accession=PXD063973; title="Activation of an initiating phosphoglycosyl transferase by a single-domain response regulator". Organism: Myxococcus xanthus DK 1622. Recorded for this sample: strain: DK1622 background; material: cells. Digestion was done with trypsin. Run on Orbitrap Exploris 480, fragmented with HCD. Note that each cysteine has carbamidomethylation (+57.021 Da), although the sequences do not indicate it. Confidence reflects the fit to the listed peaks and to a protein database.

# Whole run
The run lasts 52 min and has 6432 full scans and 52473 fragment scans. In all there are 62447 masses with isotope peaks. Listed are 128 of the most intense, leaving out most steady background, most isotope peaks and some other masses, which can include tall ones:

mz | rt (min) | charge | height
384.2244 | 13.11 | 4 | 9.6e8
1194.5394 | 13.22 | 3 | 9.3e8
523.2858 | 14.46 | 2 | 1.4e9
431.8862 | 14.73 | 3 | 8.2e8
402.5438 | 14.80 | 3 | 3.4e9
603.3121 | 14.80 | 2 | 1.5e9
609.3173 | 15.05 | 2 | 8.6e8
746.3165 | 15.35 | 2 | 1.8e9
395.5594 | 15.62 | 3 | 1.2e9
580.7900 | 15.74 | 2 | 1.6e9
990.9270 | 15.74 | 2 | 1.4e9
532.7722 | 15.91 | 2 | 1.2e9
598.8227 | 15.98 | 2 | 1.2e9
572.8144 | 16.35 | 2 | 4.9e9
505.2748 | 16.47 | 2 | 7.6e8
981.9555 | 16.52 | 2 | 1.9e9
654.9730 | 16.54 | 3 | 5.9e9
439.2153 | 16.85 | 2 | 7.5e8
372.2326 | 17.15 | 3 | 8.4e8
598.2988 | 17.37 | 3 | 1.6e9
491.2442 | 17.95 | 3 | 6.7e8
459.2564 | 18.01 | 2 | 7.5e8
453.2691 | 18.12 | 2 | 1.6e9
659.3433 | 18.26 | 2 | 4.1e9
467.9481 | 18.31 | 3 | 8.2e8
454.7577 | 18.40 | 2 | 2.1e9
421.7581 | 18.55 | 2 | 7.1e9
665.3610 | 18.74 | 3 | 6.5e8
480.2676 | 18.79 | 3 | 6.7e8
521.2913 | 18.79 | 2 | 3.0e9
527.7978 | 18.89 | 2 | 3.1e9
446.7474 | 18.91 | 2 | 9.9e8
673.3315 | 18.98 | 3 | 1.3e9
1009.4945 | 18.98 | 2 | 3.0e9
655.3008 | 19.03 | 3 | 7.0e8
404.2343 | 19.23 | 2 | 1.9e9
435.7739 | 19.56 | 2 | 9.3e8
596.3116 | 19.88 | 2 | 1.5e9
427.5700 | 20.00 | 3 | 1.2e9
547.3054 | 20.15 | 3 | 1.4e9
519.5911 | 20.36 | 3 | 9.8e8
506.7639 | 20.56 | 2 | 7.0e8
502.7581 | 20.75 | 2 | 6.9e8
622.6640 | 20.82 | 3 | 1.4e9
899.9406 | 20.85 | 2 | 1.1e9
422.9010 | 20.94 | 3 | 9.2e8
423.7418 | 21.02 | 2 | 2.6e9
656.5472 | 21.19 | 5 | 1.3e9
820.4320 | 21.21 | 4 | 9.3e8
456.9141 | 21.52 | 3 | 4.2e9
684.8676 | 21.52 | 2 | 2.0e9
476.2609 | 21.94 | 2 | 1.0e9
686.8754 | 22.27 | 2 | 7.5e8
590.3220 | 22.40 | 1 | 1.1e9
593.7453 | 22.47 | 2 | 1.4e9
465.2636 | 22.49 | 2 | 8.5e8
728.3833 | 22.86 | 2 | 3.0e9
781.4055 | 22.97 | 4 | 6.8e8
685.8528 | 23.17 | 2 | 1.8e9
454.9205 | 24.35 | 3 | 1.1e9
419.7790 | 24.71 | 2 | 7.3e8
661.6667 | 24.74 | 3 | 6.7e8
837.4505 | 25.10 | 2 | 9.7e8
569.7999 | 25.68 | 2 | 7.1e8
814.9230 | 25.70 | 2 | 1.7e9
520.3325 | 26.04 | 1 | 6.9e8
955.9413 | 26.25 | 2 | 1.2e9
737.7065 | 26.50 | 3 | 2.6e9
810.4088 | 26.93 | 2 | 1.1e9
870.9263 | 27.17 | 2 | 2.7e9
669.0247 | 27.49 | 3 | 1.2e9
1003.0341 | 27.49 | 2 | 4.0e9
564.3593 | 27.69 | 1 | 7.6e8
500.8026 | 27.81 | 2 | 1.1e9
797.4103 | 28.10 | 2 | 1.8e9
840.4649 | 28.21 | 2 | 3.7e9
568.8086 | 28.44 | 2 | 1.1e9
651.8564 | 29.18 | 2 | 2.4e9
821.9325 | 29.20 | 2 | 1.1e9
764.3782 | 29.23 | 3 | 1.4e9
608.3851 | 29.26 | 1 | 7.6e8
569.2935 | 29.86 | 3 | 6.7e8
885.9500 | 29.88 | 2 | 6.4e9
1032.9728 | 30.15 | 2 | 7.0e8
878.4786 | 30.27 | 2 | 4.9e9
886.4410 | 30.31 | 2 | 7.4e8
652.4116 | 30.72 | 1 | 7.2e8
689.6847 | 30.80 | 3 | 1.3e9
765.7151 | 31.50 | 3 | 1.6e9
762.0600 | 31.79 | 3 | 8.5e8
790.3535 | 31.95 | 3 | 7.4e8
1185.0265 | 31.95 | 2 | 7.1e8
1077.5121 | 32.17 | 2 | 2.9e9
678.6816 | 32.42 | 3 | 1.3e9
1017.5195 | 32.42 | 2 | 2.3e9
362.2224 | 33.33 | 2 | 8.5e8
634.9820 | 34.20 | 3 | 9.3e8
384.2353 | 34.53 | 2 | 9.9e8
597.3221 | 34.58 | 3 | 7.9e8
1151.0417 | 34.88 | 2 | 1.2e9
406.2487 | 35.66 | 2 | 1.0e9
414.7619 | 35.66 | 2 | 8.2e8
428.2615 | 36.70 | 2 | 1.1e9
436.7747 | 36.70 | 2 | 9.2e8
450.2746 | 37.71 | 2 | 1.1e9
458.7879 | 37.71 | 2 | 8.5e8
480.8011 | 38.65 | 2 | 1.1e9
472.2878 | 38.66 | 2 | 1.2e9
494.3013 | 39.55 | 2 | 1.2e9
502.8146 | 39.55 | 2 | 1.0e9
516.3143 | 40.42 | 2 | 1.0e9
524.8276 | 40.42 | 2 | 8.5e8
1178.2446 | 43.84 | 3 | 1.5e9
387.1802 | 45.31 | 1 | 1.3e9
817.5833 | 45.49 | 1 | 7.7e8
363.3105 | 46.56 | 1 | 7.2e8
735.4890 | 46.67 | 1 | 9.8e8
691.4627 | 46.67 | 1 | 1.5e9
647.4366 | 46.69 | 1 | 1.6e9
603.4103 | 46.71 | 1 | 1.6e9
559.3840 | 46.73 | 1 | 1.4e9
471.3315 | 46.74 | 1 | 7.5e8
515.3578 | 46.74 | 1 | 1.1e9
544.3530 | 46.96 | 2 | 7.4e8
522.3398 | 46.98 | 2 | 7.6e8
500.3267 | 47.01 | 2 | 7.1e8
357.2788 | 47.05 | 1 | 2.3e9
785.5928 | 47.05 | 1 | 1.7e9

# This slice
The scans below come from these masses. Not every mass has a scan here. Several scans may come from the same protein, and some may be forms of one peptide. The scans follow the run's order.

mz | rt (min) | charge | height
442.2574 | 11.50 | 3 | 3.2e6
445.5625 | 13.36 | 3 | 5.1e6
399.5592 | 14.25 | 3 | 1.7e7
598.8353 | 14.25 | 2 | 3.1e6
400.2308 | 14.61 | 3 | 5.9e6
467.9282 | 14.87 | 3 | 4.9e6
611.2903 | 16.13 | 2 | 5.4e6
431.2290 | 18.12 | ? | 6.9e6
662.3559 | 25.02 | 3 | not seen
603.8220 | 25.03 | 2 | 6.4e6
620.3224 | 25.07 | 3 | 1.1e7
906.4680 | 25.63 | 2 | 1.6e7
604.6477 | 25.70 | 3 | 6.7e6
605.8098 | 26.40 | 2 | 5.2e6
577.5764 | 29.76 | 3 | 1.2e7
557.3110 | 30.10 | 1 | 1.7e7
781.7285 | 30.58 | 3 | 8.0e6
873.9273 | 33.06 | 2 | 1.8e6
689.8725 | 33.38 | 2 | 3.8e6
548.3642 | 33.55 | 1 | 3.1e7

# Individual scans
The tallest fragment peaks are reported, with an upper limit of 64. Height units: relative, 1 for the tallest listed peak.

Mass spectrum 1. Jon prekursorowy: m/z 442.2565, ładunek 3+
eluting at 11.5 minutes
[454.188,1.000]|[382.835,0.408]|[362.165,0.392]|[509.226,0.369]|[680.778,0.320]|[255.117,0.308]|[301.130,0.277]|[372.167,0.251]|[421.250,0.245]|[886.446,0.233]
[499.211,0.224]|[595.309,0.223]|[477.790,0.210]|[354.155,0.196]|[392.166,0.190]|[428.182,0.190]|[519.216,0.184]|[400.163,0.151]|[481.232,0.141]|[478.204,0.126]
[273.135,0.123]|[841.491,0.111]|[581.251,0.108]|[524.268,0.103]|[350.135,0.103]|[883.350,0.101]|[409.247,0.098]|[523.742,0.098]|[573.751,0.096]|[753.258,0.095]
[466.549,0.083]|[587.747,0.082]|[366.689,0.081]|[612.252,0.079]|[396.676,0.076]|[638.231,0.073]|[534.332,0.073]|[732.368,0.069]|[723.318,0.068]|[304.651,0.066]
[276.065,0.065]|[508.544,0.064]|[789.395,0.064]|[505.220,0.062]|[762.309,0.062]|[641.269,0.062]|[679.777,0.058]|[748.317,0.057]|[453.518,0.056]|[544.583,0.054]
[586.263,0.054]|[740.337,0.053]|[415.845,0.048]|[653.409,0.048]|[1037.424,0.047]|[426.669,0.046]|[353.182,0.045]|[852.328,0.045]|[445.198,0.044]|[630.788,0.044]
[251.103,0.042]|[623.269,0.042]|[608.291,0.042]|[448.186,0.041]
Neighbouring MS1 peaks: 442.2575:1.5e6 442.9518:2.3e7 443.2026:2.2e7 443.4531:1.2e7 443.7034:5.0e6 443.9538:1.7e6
Fragment ions:
653.409	y6
841.491	y8
421.250	y8(2+)
477.790	y9(2+)
534.332	y10(2+)
353.182	b3-18
What it could be:
1. EQILSTAHAVKK: fairly high, 90%
Protein: Phospho-2-dehydro-3-deoxyheptonate aldolase (aroF, Q1CZH7)

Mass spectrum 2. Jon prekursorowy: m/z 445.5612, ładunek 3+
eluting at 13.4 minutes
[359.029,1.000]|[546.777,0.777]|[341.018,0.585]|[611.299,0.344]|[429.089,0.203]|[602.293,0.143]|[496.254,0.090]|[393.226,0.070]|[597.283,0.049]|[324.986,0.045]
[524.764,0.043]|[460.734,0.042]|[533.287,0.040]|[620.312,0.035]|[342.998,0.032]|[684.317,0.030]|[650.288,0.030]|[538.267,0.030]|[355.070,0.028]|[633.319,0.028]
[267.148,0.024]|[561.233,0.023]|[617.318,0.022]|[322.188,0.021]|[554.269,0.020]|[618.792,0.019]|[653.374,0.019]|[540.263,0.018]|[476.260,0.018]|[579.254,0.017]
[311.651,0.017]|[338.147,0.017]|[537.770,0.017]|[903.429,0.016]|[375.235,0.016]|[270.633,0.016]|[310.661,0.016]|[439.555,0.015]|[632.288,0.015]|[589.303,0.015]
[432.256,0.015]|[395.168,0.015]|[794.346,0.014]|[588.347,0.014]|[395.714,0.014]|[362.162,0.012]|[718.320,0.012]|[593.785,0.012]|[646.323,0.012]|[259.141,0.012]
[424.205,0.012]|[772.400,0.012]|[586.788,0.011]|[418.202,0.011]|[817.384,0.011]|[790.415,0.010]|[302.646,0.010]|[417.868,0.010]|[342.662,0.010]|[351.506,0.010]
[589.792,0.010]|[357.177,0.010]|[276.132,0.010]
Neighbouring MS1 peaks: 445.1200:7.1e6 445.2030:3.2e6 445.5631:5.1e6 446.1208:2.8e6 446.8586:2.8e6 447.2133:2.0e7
Fragment ions:
375.235	y3
633.319	y5
460.734	y7(2+)
496.254	y8(2+)
546.777	y9(2+)
611.299	y10(2+)
259.141	y2-17
772.400	y6-17
903.429	y7-17
537.770	y9-18(2+)
538.267	y9-17(2+)
602.293	y10-18(2+)
439.555	precursor-18(3+)
What it could be:
1. LETAMREEVTR: fairly high, 95%
Protein: Peptidase, M16B family member (MXAN_7497, Q1CVH3)
Probably co-isolated: AEHGPSASGM(+15.99)AFR/3 at m/z 445.20, with y2 322.188, b3 338.147, y3 393.226, b4 395.168, y4 540.263, b6 579.254, y5 597.283, b7 650.288, y6 684.317, b9 794.346

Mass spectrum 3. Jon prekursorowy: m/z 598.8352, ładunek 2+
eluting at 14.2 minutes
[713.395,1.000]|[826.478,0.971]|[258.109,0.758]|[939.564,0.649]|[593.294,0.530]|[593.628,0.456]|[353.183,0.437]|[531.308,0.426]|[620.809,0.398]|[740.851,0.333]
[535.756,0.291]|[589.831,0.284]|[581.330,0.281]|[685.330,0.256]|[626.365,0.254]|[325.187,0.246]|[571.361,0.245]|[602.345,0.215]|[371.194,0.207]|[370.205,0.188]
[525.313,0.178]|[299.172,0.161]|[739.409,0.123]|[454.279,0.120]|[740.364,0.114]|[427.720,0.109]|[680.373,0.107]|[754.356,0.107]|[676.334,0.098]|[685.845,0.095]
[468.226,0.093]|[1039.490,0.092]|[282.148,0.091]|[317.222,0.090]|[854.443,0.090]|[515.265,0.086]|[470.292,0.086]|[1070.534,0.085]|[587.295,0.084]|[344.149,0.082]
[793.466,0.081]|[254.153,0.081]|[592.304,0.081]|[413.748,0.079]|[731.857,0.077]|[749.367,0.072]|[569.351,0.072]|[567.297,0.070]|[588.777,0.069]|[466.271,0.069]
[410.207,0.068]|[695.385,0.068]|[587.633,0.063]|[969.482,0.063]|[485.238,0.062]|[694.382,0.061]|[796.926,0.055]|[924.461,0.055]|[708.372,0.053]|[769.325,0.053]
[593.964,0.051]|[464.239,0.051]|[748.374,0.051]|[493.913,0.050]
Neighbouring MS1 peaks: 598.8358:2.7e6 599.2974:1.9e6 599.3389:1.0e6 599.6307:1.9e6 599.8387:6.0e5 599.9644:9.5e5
Relative to scan 1, this peptide measures about 128.09 Da lighter. Moved by the same mass, divided by the ion's charge: scan 1's y6 to 525.313 (y5 here), y8 to 713.395 (y7 here), y9(2+) to 413.748 (y8(2+) here), y10(2+) to 470.292 (y9(2+) here).
Fragment ions:
317.222	y3
454.279	y4
525.313	y5
626.365	y6
713.395	y7
826.478	y8
413.748	y8(2+)
939.564	y9
470.292	y9(2+)
258.109	b2
371.194	b3
695.385	y7-18
353.183	b3-18
466.271	b4-18
589.831	precursor-18(2+)
What it could be:
1. EQILSTAHAVK: high, 99%
Protein: Phospho-2-dehydro-3-deoxyheptonate aldolase (aroF, Q1CZH7)
Probably co-isolated: QGLQEGITDDHAPMKR/3 at m/z 599.30, with b3 299.172, y4 531.308, y5 602.345, y6 739.409

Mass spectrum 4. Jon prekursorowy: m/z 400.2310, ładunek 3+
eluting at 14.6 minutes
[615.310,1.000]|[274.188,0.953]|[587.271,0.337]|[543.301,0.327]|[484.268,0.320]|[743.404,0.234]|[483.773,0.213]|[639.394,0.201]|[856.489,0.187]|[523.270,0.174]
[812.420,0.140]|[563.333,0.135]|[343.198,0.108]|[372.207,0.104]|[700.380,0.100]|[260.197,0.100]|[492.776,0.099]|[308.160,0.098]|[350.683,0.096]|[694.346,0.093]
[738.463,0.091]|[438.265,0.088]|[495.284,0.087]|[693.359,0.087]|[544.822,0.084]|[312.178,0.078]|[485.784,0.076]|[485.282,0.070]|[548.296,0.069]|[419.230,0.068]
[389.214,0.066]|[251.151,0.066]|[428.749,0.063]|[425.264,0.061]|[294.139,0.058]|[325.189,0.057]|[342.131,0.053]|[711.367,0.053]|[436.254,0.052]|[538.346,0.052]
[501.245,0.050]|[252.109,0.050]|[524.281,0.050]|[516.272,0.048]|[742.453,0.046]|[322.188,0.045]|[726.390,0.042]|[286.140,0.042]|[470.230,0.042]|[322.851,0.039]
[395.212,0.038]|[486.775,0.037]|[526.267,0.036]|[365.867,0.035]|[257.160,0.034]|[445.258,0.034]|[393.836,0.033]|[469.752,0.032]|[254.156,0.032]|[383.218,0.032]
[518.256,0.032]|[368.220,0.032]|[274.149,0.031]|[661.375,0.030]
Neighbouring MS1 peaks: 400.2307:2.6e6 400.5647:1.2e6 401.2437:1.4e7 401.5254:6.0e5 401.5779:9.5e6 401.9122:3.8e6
Fragment ions:
274.188	y2
389.214	y3
518.256	y4
615.310	y5
308.160	y5(2+)
743.404	y6
372.207	y6(2+)
856.489	y7
428.749	y7(2+)
492.776	y8(2+)
543.301	y9(2+)
343.198	b3
257.160	y2-17
483.773	y8-18(2+)
484.268	y8-17(2+)
325.189	b3-18
342.131	PED internal
What it could be:
1. LTQLKPEDVR: high, 99%
Protein: Peptidase, M16B family member (MXAN_7497, Q1CVH3)

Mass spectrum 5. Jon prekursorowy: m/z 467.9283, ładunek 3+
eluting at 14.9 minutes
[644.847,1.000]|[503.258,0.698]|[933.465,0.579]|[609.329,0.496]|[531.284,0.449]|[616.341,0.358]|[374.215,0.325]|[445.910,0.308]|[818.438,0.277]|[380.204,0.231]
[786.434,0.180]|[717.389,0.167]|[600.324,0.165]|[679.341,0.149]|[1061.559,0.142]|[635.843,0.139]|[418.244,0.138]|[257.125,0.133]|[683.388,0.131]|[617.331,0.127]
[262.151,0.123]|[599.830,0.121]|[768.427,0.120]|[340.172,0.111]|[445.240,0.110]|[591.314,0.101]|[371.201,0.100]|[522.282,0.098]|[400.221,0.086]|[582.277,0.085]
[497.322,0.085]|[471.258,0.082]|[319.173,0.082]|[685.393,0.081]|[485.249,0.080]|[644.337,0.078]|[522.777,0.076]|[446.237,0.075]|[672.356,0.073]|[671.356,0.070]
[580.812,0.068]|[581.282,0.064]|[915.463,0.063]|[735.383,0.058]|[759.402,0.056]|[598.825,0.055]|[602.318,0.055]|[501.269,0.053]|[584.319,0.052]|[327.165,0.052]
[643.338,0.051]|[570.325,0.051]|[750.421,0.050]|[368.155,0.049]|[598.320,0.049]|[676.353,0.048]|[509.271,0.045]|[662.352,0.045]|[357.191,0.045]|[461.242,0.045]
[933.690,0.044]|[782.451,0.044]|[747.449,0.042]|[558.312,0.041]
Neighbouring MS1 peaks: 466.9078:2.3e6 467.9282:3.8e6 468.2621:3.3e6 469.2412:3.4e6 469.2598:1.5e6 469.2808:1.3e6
Fragment ions:
374.215	y3
503.258	y4
616.341	y5
717.389	y6
818.438	y7
933.465	y8
1061.559	y9
531.284	y9(2+)
609.329	y11(2+)
644.847	y12(2+)
685.393	b7
786.434	b8
357.191	y3-17
485.249	y4-18
915.463	y8-18
522.282	y9-18(2+)
600.324	y11-18(2+)
635.843	y12-18(2+)
768.427	b8-18
400.221	GVKD internal
What it could be:
1. IAGVKDTTLEQAR: high, 99%
Protein: Peptidase, M16B family member (MXAN_7497, Q1CVH3)

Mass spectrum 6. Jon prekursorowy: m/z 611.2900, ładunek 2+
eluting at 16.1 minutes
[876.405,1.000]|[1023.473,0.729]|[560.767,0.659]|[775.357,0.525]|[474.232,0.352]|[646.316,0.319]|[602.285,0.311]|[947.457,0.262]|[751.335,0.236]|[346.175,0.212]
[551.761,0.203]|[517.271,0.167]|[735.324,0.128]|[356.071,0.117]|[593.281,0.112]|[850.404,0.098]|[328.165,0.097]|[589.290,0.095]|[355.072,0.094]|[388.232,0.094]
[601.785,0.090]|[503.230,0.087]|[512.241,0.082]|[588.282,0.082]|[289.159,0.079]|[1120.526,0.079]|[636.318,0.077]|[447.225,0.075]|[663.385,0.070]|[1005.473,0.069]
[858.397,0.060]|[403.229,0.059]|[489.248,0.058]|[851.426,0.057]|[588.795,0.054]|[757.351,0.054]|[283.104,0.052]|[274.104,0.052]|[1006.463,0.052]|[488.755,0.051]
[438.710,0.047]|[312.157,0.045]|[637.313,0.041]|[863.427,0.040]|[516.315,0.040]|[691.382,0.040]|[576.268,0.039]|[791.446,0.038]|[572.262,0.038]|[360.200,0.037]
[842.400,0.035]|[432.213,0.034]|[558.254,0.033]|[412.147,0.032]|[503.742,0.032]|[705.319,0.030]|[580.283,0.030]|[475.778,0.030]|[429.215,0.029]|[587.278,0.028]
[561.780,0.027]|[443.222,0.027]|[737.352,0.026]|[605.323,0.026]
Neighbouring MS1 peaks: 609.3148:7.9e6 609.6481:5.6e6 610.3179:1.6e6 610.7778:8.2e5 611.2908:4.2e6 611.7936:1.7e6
Fragment ions:
289.159	y2
388.232	y3
517.271	y4
646.316	y5
775.357	y6
876.405	y7
438.710	y7(2+)
1023.473	y8
512.241	y8(2+)
1120.526	y9
560.767	y9(2+)
346.175	b3
447.225	b4
576.268	b5
705.319	b6
757.351	y6-18
858.397	y7-18
1005.473	y8-18
503.230	y8-18(2+)
551.761	y9-18(2+)
328.165	b3-18
429.215	b4-18
558.254	b5-18
602.285	precursor-18(2+)
What it could be:
1. TPFTEEEVNR: high, 99%
Protein: Peptidase, M16B family member (MXAN_7497, Q1CVH3)

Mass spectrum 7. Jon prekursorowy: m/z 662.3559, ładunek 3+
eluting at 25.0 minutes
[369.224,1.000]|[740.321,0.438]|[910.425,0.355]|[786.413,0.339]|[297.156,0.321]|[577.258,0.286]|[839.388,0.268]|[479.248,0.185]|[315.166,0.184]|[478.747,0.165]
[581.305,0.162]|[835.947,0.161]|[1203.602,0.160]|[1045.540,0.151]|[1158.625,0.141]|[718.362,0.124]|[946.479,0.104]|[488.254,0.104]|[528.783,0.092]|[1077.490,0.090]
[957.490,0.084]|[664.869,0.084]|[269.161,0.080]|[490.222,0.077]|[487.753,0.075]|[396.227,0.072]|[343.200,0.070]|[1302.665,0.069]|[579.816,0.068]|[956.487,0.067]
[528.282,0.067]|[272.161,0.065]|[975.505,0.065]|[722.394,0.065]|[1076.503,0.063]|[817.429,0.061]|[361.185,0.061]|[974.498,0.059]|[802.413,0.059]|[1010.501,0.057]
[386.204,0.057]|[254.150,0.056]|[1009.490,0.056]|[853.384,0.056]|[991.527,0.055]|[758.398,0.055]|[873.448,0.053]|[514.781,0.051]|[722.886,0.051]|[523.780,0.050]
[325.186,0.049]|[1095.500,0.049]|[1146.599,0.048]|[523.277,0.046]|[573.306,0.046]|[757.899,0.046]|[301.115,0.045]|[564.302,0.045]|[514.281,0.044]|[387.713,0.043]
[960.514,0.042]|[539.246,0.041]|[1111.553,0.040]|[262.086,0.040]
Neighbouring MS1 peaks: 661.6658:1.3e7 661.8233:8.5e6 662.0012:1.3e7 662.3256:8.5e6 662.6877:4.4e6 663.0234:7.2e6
Fragment ions:
369.224	y3
581.305	y5
718.362	y6
817.429	y7
946.479	y8
1045.540	y9
523.277	y9(2+)
1158.625	y10
579.816	y10(2+)
664.869	y12(2+)
757.899	y14(2+)
786.413	y15(2+)
835.947	y16(2+)
315.166	b4
297.156	b4-18
396.227	b5-18
254.150	TAV-18 internal
272.161	TAV internal
301.115	GADG internal
343.200	ATAV internal
523.780	y9(2+) 13C
758.398	y14(2+) 13C
What it could be:
1. AATAVGADGIIVEVHPDPPR: high, 99%
Protein: Phospho-2-dehydro-3-deoxyheptonate aldolase (aroF, Q1CZH7)
Probably co-isolated: TCKELGIATVAVYSEADR/3 at m/z 661.67, with b2 262.086, y3 361.185, y4 490.222, y5 577.258, y6 740.321, b7 802.413, y7 839.388, b8 873.448, y8 910.425, b9 974.498, y9 1009.490

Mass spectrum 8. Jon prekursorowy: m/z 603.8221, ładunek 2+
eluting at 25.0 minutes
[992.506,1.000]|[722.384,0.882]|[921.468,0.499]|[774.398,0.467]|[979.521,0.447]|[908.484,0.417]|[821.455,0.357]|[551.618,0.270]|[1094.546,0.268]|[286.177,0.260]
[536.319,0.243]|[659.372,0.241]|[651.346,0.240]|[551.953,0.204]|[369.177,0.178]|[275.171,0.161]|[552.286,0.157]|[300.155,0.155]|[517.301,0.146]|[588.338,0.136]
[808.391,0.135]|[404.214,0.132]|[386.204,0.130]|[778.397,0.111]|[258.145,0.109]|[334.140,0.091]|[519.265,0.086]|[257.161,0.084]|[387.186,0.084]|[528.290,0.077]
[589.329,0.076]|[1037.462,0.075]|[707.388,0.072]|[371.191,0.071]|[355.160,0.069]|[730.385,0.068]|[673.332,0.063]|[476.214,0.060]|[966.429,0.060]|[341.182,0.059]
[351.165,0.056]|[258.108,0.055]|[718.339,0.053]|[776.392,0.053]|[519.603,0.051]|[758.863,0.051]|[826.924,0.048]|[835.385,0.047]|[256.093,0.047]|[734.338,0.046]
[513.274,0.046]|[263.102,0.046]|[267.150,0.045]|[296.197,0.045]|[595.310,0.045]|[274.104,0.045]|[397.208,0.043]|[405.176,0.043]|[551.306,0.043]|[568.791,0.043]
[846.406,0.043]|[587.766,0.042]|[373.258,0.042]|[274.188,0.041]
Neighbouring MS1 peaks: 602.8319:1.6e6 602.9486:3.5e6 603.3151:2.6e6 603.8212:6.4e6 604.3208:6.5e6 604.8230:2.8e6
Fragment ions:
275.171	y2
404.214	y3
517.301	y4
588.338	y5
659.372	y6
774.398	y7
921.468	y8
992.506	y9
286.177	b3
257.161	y2-18
258.145	y2-17
386.204	y3-18
387.186	y3-17
595.310	precursor-17(2+)
258.108	DAA internal
334.140	AFD internal
371.191	LEQ internal
405.176	AFDA internal
What it could be:
1. TLAFDAALEQK: high, 99%
Protein: Peptidase, M16B family member (MXAN_7497, Q1CVH3)

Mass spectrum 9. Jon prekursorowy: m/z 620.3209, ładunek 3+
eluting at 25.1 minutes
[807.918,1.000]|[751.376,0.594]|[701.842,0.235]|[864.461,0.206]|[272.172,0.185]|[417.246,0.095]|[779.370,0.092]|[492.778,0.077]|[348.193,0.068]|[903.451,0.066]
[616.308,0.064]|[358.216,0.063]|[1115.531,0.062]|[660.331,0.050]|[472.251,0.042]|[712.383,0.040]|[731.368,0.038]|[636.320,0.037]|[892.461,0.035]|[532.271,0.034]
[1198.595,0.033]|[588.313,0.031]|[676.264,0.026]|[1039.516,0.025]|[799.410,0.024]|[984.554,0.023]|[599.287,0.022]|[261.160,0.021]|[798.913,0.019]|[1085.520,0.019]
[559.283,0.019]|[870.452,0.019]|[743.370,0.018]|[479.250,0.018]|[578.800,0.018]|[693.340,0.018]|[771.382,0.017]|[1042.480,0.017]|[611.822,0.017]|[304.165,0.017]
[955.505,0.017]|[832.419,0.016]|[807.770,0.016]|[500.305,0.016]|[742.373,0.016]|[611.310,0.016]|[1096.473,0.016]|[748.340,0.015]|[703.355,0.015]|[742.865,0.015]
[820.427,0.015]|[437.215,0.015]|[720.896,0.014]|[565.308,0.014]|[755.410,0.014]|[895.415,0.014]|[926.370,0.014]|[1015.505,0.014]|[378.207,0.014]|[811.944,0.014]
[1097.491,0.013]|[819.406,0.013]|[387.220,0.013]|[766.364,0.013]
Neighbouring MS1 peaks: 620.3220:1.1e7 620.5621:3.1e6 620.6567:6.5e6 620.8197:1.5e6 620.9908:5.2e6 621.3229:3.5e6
Fragment ions:
304.165	y2
417.246	y3
532.271	y4
660.331	y5
731.368	y6
832.419	y7
903.451	y8
1115.531	y10
636.320	y11(2+)
701.842	y12(2+)
751.376	y13(2+)
807.918	y14(2+)
864.461	y15(2+)
358.216	b3
742.373	y13-18(2+)
742.865	y13-17(2+)
798.913	y14-18(2+)
799.410	y14-17(2+)
387.220	VMR internal
500.305	IVMR internal
743.370	y13-17(2+) 13C
What it could be:
1. MLIVMRPDATAQDIER: high, 99%
Protein: Phospho-2-dehydro-3-deoxyheptonate aldolase (aroF, Q1CZH7)

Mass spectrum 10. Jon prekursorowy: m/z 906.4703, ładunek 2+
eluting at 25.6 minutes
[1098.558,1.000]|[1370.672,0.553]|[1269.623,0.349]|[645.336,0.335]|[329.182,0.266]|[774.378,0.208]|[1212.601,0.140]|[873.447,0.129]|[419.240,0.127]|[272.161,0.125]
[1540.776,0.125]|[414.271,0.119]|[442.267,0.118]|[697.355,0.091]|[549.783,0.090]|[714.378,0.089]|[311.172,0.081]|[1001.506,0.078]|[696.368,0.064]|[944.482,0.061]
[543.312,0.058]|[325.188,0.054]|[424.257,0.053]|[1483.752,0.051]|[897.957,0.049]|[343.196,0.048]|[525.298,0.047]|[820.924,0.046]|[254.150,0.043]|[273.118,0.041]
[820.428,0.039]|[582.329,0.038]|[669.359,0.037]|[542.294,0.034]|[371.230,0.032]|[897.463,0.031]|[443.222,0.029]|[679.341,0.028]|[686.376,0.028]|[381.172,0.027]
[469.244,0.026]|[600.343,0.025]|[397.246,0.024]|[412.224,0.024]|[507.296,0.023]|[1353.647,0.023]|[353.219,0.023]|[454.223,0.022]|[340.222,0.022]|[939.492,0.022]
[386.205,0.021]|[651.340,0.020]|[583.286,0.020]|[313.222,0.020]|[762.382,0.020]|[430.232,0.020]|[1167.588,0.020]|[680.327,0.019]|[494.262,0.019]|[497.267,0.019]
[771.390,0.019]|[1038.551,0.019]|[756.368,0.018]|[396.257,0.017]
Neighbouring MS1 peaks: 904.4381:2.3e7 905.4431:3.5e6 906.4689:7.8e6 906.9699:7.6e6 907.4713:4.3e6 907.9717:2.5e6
Fragment ions:
419.240	y3
645.336	y5
774.378	y6
873.447	y7
944.482	y8
1001.506	y9
1098.558	y10
549.783	y10(2+)
1212.601	y11
1269.623	y12
1370.672	y13
1483.752	y14
1540.776	y15
820.428	y16(2+)
272.161	b3
329.182	b4
442.267	b5
543.312	b6
714.378	b8
939.492	b11
1038.551	b12
756.368	y6-18
1353.647	y13-17
762.382	y15-17(2+)
254.150	b3-18
311.172	b4-18
424.257	b5-18
525.298	b6-18
582.329	b7-18
696.368	b8-18
697.355	b8-17
414.271	a5
897.463	precursor-18(2+)
897.957	precursor-17(2+)
273.118	TGN internal
325.188	PGAV internal
371.230	VGIT internal
386.205	ITGN internal
820.924	y16(2+) 13C
What it could be:
1. TAVGITGNPGAVEPEPFR: high, 99%
Protein: Phospho-2-dehydro-3-deoxyheptonate aldolase (aroF, Q1CZH7)

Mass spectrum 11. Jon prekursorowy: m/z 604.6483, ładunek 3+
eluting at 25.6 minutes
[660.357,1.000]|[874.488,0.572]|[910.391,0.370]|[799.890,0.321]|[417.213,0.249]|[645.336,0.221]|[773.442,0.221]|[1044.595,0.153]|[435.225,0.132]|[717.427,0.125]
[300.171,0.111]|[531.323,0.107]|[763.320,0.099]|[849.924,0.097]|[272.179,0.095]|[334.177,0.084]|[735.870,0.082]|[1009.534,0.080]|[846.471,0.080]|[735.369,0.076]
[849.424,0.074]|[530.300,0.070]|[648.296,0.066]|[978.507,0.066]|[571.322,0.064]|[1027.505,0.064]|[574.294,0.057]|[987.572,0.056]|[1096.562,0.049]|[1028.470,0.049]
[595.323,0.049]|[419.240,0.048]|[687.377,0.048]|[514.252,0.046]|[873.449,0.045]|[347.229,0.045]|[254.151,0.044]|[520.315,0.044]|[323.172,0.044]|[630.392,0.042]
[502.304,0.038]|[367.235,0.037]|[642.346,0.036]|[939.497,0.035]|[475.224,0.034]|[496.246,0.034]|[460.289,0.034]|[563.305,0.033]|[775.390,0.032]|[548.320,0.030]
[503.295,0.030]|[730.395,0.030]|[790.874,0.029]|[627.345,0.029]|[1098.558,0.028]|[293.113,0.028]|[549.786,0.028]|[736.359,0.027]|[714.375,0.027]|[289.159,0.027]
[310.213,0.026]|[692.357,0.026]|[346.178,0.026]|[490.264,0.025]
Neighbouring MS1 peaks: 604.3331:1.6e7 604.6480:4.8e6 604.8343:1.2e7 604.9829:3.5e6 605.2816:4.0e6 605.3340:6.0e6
Same neutral mass as scan 10, in a different charge state and at about the same time. Recurring here: that scan's b8, b11, y3, y5, y7, y10 and y10(2+).
Fragment ions:
419.240	y3
645.336	y5
323.172	y5(2+)
873.449	y7
1098.558	y10
549.786	y10(2+)
714.375	b8
939.497	b11
254.151	b3-18
What it could be:
1. TAVGITGNPGAVEPEPFR: low, 60%
2. other: low, 40%
Protein: Phospho-2-dehydro-3-deoxyheptonate aldolase (aroF, Q1CZH7), if the peptide is right

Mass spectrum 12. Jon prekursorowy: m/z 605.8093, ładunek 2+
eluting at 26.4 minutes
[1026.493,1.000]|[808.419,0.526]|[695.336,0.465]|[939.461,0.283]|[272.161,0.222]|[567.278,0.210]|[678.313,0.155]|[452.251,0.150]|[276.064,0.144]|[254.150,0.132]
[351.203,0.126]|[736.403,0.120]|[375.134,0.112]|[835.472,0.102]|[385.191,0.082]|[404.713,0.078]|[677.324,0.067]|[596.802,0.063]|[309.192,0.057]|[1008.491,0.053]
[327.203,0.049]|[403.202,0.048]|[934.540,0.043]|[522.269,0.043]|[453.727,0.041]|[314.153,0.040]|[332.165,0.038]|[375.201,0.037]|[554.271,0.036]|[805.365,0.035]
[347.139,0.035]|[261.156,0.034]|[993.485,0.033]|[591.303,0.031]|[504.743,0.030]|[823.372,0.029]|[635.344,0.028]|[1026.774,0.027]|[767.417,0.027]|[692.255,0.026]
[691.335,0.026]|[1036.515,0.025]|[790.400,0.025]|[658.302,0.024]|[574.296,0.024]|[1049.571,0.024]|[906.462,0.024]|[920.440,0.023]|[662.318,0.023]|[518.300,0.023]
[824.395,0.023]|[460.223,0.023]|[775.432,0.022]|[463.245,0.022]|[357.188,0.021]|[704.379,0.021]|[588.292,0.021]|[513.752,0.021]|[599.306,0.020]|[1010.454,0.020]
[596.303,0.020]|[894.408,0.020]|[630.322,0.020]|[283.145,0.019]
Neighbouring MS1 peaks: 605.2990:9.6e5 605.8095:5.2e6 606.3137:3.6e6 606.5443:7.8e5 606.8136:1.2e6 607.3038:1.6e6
Fragment ions:
351.203	y3
452.251	y4
567.278	y5
695.336	y6
808.419	y7
404.713	y7(2+)
939.461	y8
1026.493	y9
513.752	y9(2+)
272.161	b3
403.202	b4
677.324	y6-18
678.313	y6-17
1008.491	y9-18
504.743	y9-18(2+)
254.150	b3-18
385.191	b4-18
596.802	precursor-18(2+)
314.153	LSM-18 internal
332.165	LSM internal
460.223	SMIQ internal
What it could be:
1. ALSMIQDTFGK: high, 99%
Protein: Peptidase, M16B family member (MXAN_7497, Q1CVH3)

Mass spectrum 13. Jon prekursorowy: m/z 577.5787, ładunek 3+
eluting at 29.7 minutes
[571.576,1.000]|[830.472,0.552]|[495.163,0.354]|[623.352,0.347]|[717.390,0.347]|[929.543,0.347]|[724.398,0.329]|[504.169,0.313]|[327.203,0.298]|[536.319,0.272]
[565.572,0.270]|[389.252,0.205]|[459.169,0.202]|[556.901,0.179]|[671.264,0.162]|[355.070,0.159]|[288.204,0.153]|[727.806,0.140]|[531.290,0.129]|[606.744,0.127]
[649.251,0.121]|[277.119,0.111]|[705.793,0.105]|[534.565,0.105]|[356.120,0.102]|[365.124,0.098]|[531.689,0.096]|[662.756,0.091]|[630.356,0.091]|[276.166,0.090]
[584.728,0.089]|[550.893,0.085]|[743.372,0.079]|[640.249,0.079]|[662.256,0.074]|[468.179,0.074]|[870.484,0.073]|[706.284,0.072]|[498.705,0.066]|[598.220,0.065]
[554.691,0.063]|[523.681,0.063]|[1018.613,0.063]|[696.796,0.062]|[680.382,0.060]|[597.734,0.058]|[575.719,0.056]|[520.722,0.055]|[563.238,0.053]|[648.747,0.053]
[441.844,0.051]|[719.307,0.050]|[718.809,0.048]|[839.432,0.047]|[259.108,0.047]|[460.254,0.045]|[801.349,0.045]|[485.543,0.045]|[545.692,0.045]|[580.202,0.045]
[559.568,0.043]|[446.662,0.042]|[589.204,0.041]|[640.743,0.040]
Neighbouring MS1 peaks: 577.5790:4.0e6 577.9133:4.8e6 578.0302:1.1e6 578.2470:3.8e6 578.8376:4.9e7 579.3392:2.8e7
Fragment ions: no assignments
What it could be: unidentified

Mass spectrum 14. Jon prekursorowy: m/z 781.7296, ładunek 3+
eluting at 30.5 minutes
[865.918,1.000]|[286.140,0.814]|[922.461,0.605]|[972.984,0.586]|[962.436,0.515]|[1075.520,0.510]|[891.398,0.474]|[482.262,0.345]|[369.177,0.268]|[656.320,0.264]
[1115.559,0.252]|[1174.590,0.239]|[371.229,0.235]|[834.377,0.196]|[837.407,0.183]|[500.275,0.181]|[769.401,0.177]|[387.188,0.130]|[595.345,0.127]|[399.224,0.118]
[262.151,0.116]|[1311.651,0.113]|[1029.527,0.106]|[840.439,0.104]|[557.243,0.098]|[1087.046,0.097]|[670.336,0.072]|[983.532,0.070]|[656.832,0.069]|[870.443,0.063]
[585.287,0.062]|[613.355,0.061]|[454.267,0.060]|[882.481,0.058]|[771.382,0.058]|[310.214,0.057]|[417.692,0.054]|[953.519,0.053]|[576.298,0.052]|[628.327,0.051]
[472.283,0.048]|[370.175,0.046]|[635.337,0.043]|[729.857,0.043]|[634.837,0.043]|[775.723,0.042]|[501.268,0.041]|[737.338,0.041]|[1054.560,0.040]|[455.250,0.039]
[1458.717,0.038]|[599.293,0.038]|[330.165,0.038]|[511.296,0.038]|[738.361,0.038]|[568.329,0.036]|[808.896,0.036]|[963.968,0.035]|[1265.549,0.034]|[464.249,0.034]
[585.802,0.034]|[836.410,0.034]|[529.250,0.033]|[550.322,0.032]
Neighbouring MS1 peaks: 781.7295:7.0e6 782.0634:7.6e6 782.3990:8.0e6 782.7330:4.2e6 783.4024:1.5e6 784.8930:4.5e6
Fragment ions:
262.151	y2
834.377	y7
417.692	y7(2+)
891.398	y8
962.436	y9
1075.520	y10
1174.590	y11
1311.651	y12
1458.717	y13
729.857	y13(2+)
808.896	y15(2+)
837.407	y16(2+)
865.918	y17(2+)
922.461	y18(2+)
972.984	y19(2+)
1029.527	y20(2+)
1087.046	y21(2+)
1115.559	y22(2+)
286.140	b3
399.224	b4
500.275	b5
613.355	b6
634.837	b13(2+)
482.262	b5-18
595.345	b6-18
576.298	b12-18(2+)
371.229	a4
775.723	precursor-18(3+)
330.165	DLT internal
387.188	GDLT internal
635.337	b13(2+) 13C
What it could be:
1. IGDLTIGGSAFHVIAGPCSVESR: high, 99%
Protein: Phospho-2-dehydro-3-deoxyheptonate aldolase (aroF, Q1CZH7)

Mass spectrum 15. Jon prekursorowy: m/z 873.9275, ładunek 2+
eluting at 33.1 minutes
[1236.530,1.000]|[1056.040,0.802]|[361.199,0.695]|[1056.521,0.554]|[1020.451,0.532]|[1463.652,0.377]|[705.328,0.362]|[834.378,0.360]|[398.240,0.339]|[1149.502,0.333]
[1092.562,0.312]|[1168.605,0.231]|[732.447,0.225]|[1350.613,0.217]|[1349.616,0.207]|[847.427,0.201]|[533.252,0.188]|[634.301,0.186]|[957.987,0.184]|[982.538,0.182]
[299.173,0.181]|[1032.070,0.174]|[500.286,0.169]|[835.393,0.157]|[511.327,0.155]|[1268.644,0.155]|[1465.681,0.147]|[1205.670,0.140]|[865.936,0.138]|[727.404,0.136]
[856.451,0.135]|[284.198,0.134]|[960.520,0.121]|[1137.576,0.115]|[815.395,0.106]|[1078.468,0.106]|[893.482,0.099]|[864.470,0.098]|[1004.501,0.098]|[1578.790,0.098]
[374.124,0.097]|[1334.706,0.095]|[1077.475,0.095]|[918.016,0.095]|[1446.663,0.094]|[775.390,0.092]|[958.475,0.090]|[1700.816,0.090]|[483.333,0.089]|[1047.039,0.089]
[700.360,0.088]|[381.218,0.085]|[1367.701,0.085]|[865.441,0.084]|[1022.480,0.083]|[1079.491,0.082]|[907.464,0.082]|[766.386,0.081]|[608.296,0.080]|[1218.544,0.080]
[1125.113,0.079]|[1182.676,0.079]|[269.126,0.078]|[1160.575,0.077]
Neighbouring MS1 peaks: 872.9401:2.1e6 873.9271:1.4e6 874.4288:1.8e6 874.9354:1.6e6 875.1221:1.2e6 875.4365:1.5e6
Fragment ions:
361.199	y2
533.252	y4
634.301	y5
705.328	y6
834.378	y7
1020.451	y8
1149.502	y9
1236.530	y10
1349.616	y11
1463.652	y12
284.198	b3
398.240	b4
511.327	b5
727.404	b7
815.395	y14-18(2+)
381.218	b4-17
483.333	a5
299.173	AIN internal
1350.613	y11 13C
What it could be:
1. VAINLSEWEATGDWR: high, 99%
Protein: Peptidase, M16B family member (MXAN_7497, Q1CVH3)

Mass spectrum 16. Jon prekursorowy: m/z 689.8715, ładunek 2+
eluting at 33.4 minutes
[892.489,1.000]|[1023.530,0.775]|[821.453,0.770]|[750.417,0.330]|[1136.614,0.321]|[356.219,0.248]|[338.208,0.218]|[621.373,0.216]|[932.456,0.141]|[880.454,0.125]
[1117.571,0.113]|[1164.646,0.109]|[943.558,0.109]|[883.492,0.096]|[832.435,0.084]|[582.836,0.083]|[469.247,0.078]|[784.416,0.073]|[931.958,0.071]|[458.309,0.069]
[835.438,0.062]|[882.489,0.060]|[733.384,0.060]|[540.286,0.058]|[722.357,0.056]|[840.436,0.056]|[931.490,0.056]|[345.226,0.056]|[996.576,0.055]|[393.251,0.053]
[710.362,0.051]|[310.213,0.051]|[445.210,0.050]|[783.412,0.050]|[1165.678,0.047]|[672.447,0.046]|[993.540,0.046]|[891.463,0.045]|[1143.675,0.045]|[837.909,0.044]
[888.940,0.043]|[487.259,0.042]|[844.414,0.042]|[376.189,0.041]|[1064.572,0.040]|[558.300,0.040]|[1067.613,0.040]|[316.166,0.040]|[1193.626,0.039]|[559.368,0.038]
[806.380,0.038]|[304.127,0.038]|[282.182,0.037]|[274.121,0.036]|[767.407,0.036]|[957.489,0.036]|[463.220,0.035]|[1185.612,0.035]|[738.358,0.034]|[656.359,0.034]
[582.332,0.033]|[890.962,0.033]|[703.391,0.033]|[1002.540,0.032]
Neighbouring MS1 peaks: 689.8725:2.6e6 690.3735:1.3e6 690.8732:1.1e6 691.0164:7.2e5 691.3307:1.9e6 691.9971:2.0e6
Fragment ions:
345.226	y3
458.309	y4
621.373	y5
750.417	y6
821.453	y7
892.489	y8
1023.530	y9
1136.614	y10
356.219	b3
487.259	b4
558.300	b5
733.384	y6-17
338.208	b3-18
469.247	b4-18
540.286	b5-18
274.121	MAA internal
What it could be:
1. ELLMAAEYIVAR: high, 99%
Protein: Phospho-2-dehydro-3-deoxyheptonate aldolase (aroF, Q1CZH7)
Probably co-isolated: LFDAVEQLTWR/2 at m/z 689.36, with b3 376.189, y5 703.391, y6 832.435, y8 1002.540, y9 1117.571

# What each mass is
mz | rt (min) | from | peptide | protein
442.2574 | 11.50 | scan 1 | EQILSTAHAVKK | aroF
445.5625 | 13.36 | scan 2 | LETAMREEVTR | Peptidase, M16B family member (Q1CVH3)
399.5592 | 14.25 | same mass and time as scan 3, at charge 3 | EQILSTAHAVK | aroF
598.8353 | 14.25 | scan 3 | EQILSTAHAVK | aroF
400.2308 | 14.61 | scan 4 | LTQLKPEDVR | Peptidase, M16B family member (Q1CVH3)
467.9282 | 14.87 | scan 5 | IAGVKDTTLEQAR | Peptidase, M16B family member (Q1CVH3)
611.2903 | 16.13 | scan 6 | TPFTEEEVNR | Peptidase, M16B family member (Q1CVH3)
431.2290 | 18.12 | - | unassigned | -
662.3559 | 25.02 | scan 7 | AATAVGADGIIVEVHPDPPR | aroF
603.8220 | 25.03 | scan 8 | TLAFDAALEQK | Peptidase, M16B family member (Q1CVH3)
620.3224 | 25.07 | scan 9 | MLIVMRPDATAQDIER | aroF
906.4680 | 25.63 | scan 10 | TAVGITGNPGAVEPEPFR | aroF
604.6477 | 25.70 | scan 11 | TAVGITGNPGAVEPEPFR (uncertain) | aroF, if the peptide is right
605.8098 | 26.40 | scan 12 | ALSMIQDTFGK | Peptidase, M16B family member (Q1CVH3)
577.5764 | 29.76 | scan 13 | unassigned | -
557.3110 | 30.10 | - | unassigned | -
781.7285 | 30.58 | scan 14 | IGDLTIGGSAFHVIAGPCSVESR | aroF
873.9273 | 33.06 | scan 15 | VAINLSEWEATGDWR | Peptidase, M16B family member (Q1CVH3)
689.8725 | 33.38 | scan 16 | ELLMAAEYIVAR | aroF
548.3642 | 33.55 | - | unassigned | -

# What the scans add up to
- Scans 1, 3, 7, 9, 10, 14 and 16: 7 peptides of Phospho-2-dehydro-3-deoxyheptonate aldolase (aroF, Q1CZH7). These scans cover residues 1-16, 37-54, 85-119, 216-227 and 286-305 of its 341 residues. Scan 11 may belong here too.
- Scans 2, 4, 5, 6, 8, 12 and 15: 7 peptides of Peptidase, M16B family member (MXAN_7497, Q1CVH3). These scans cover residues 263-273, 395-404, 423-437, 683-695, 841-851 and 896-916 of its 953 residues.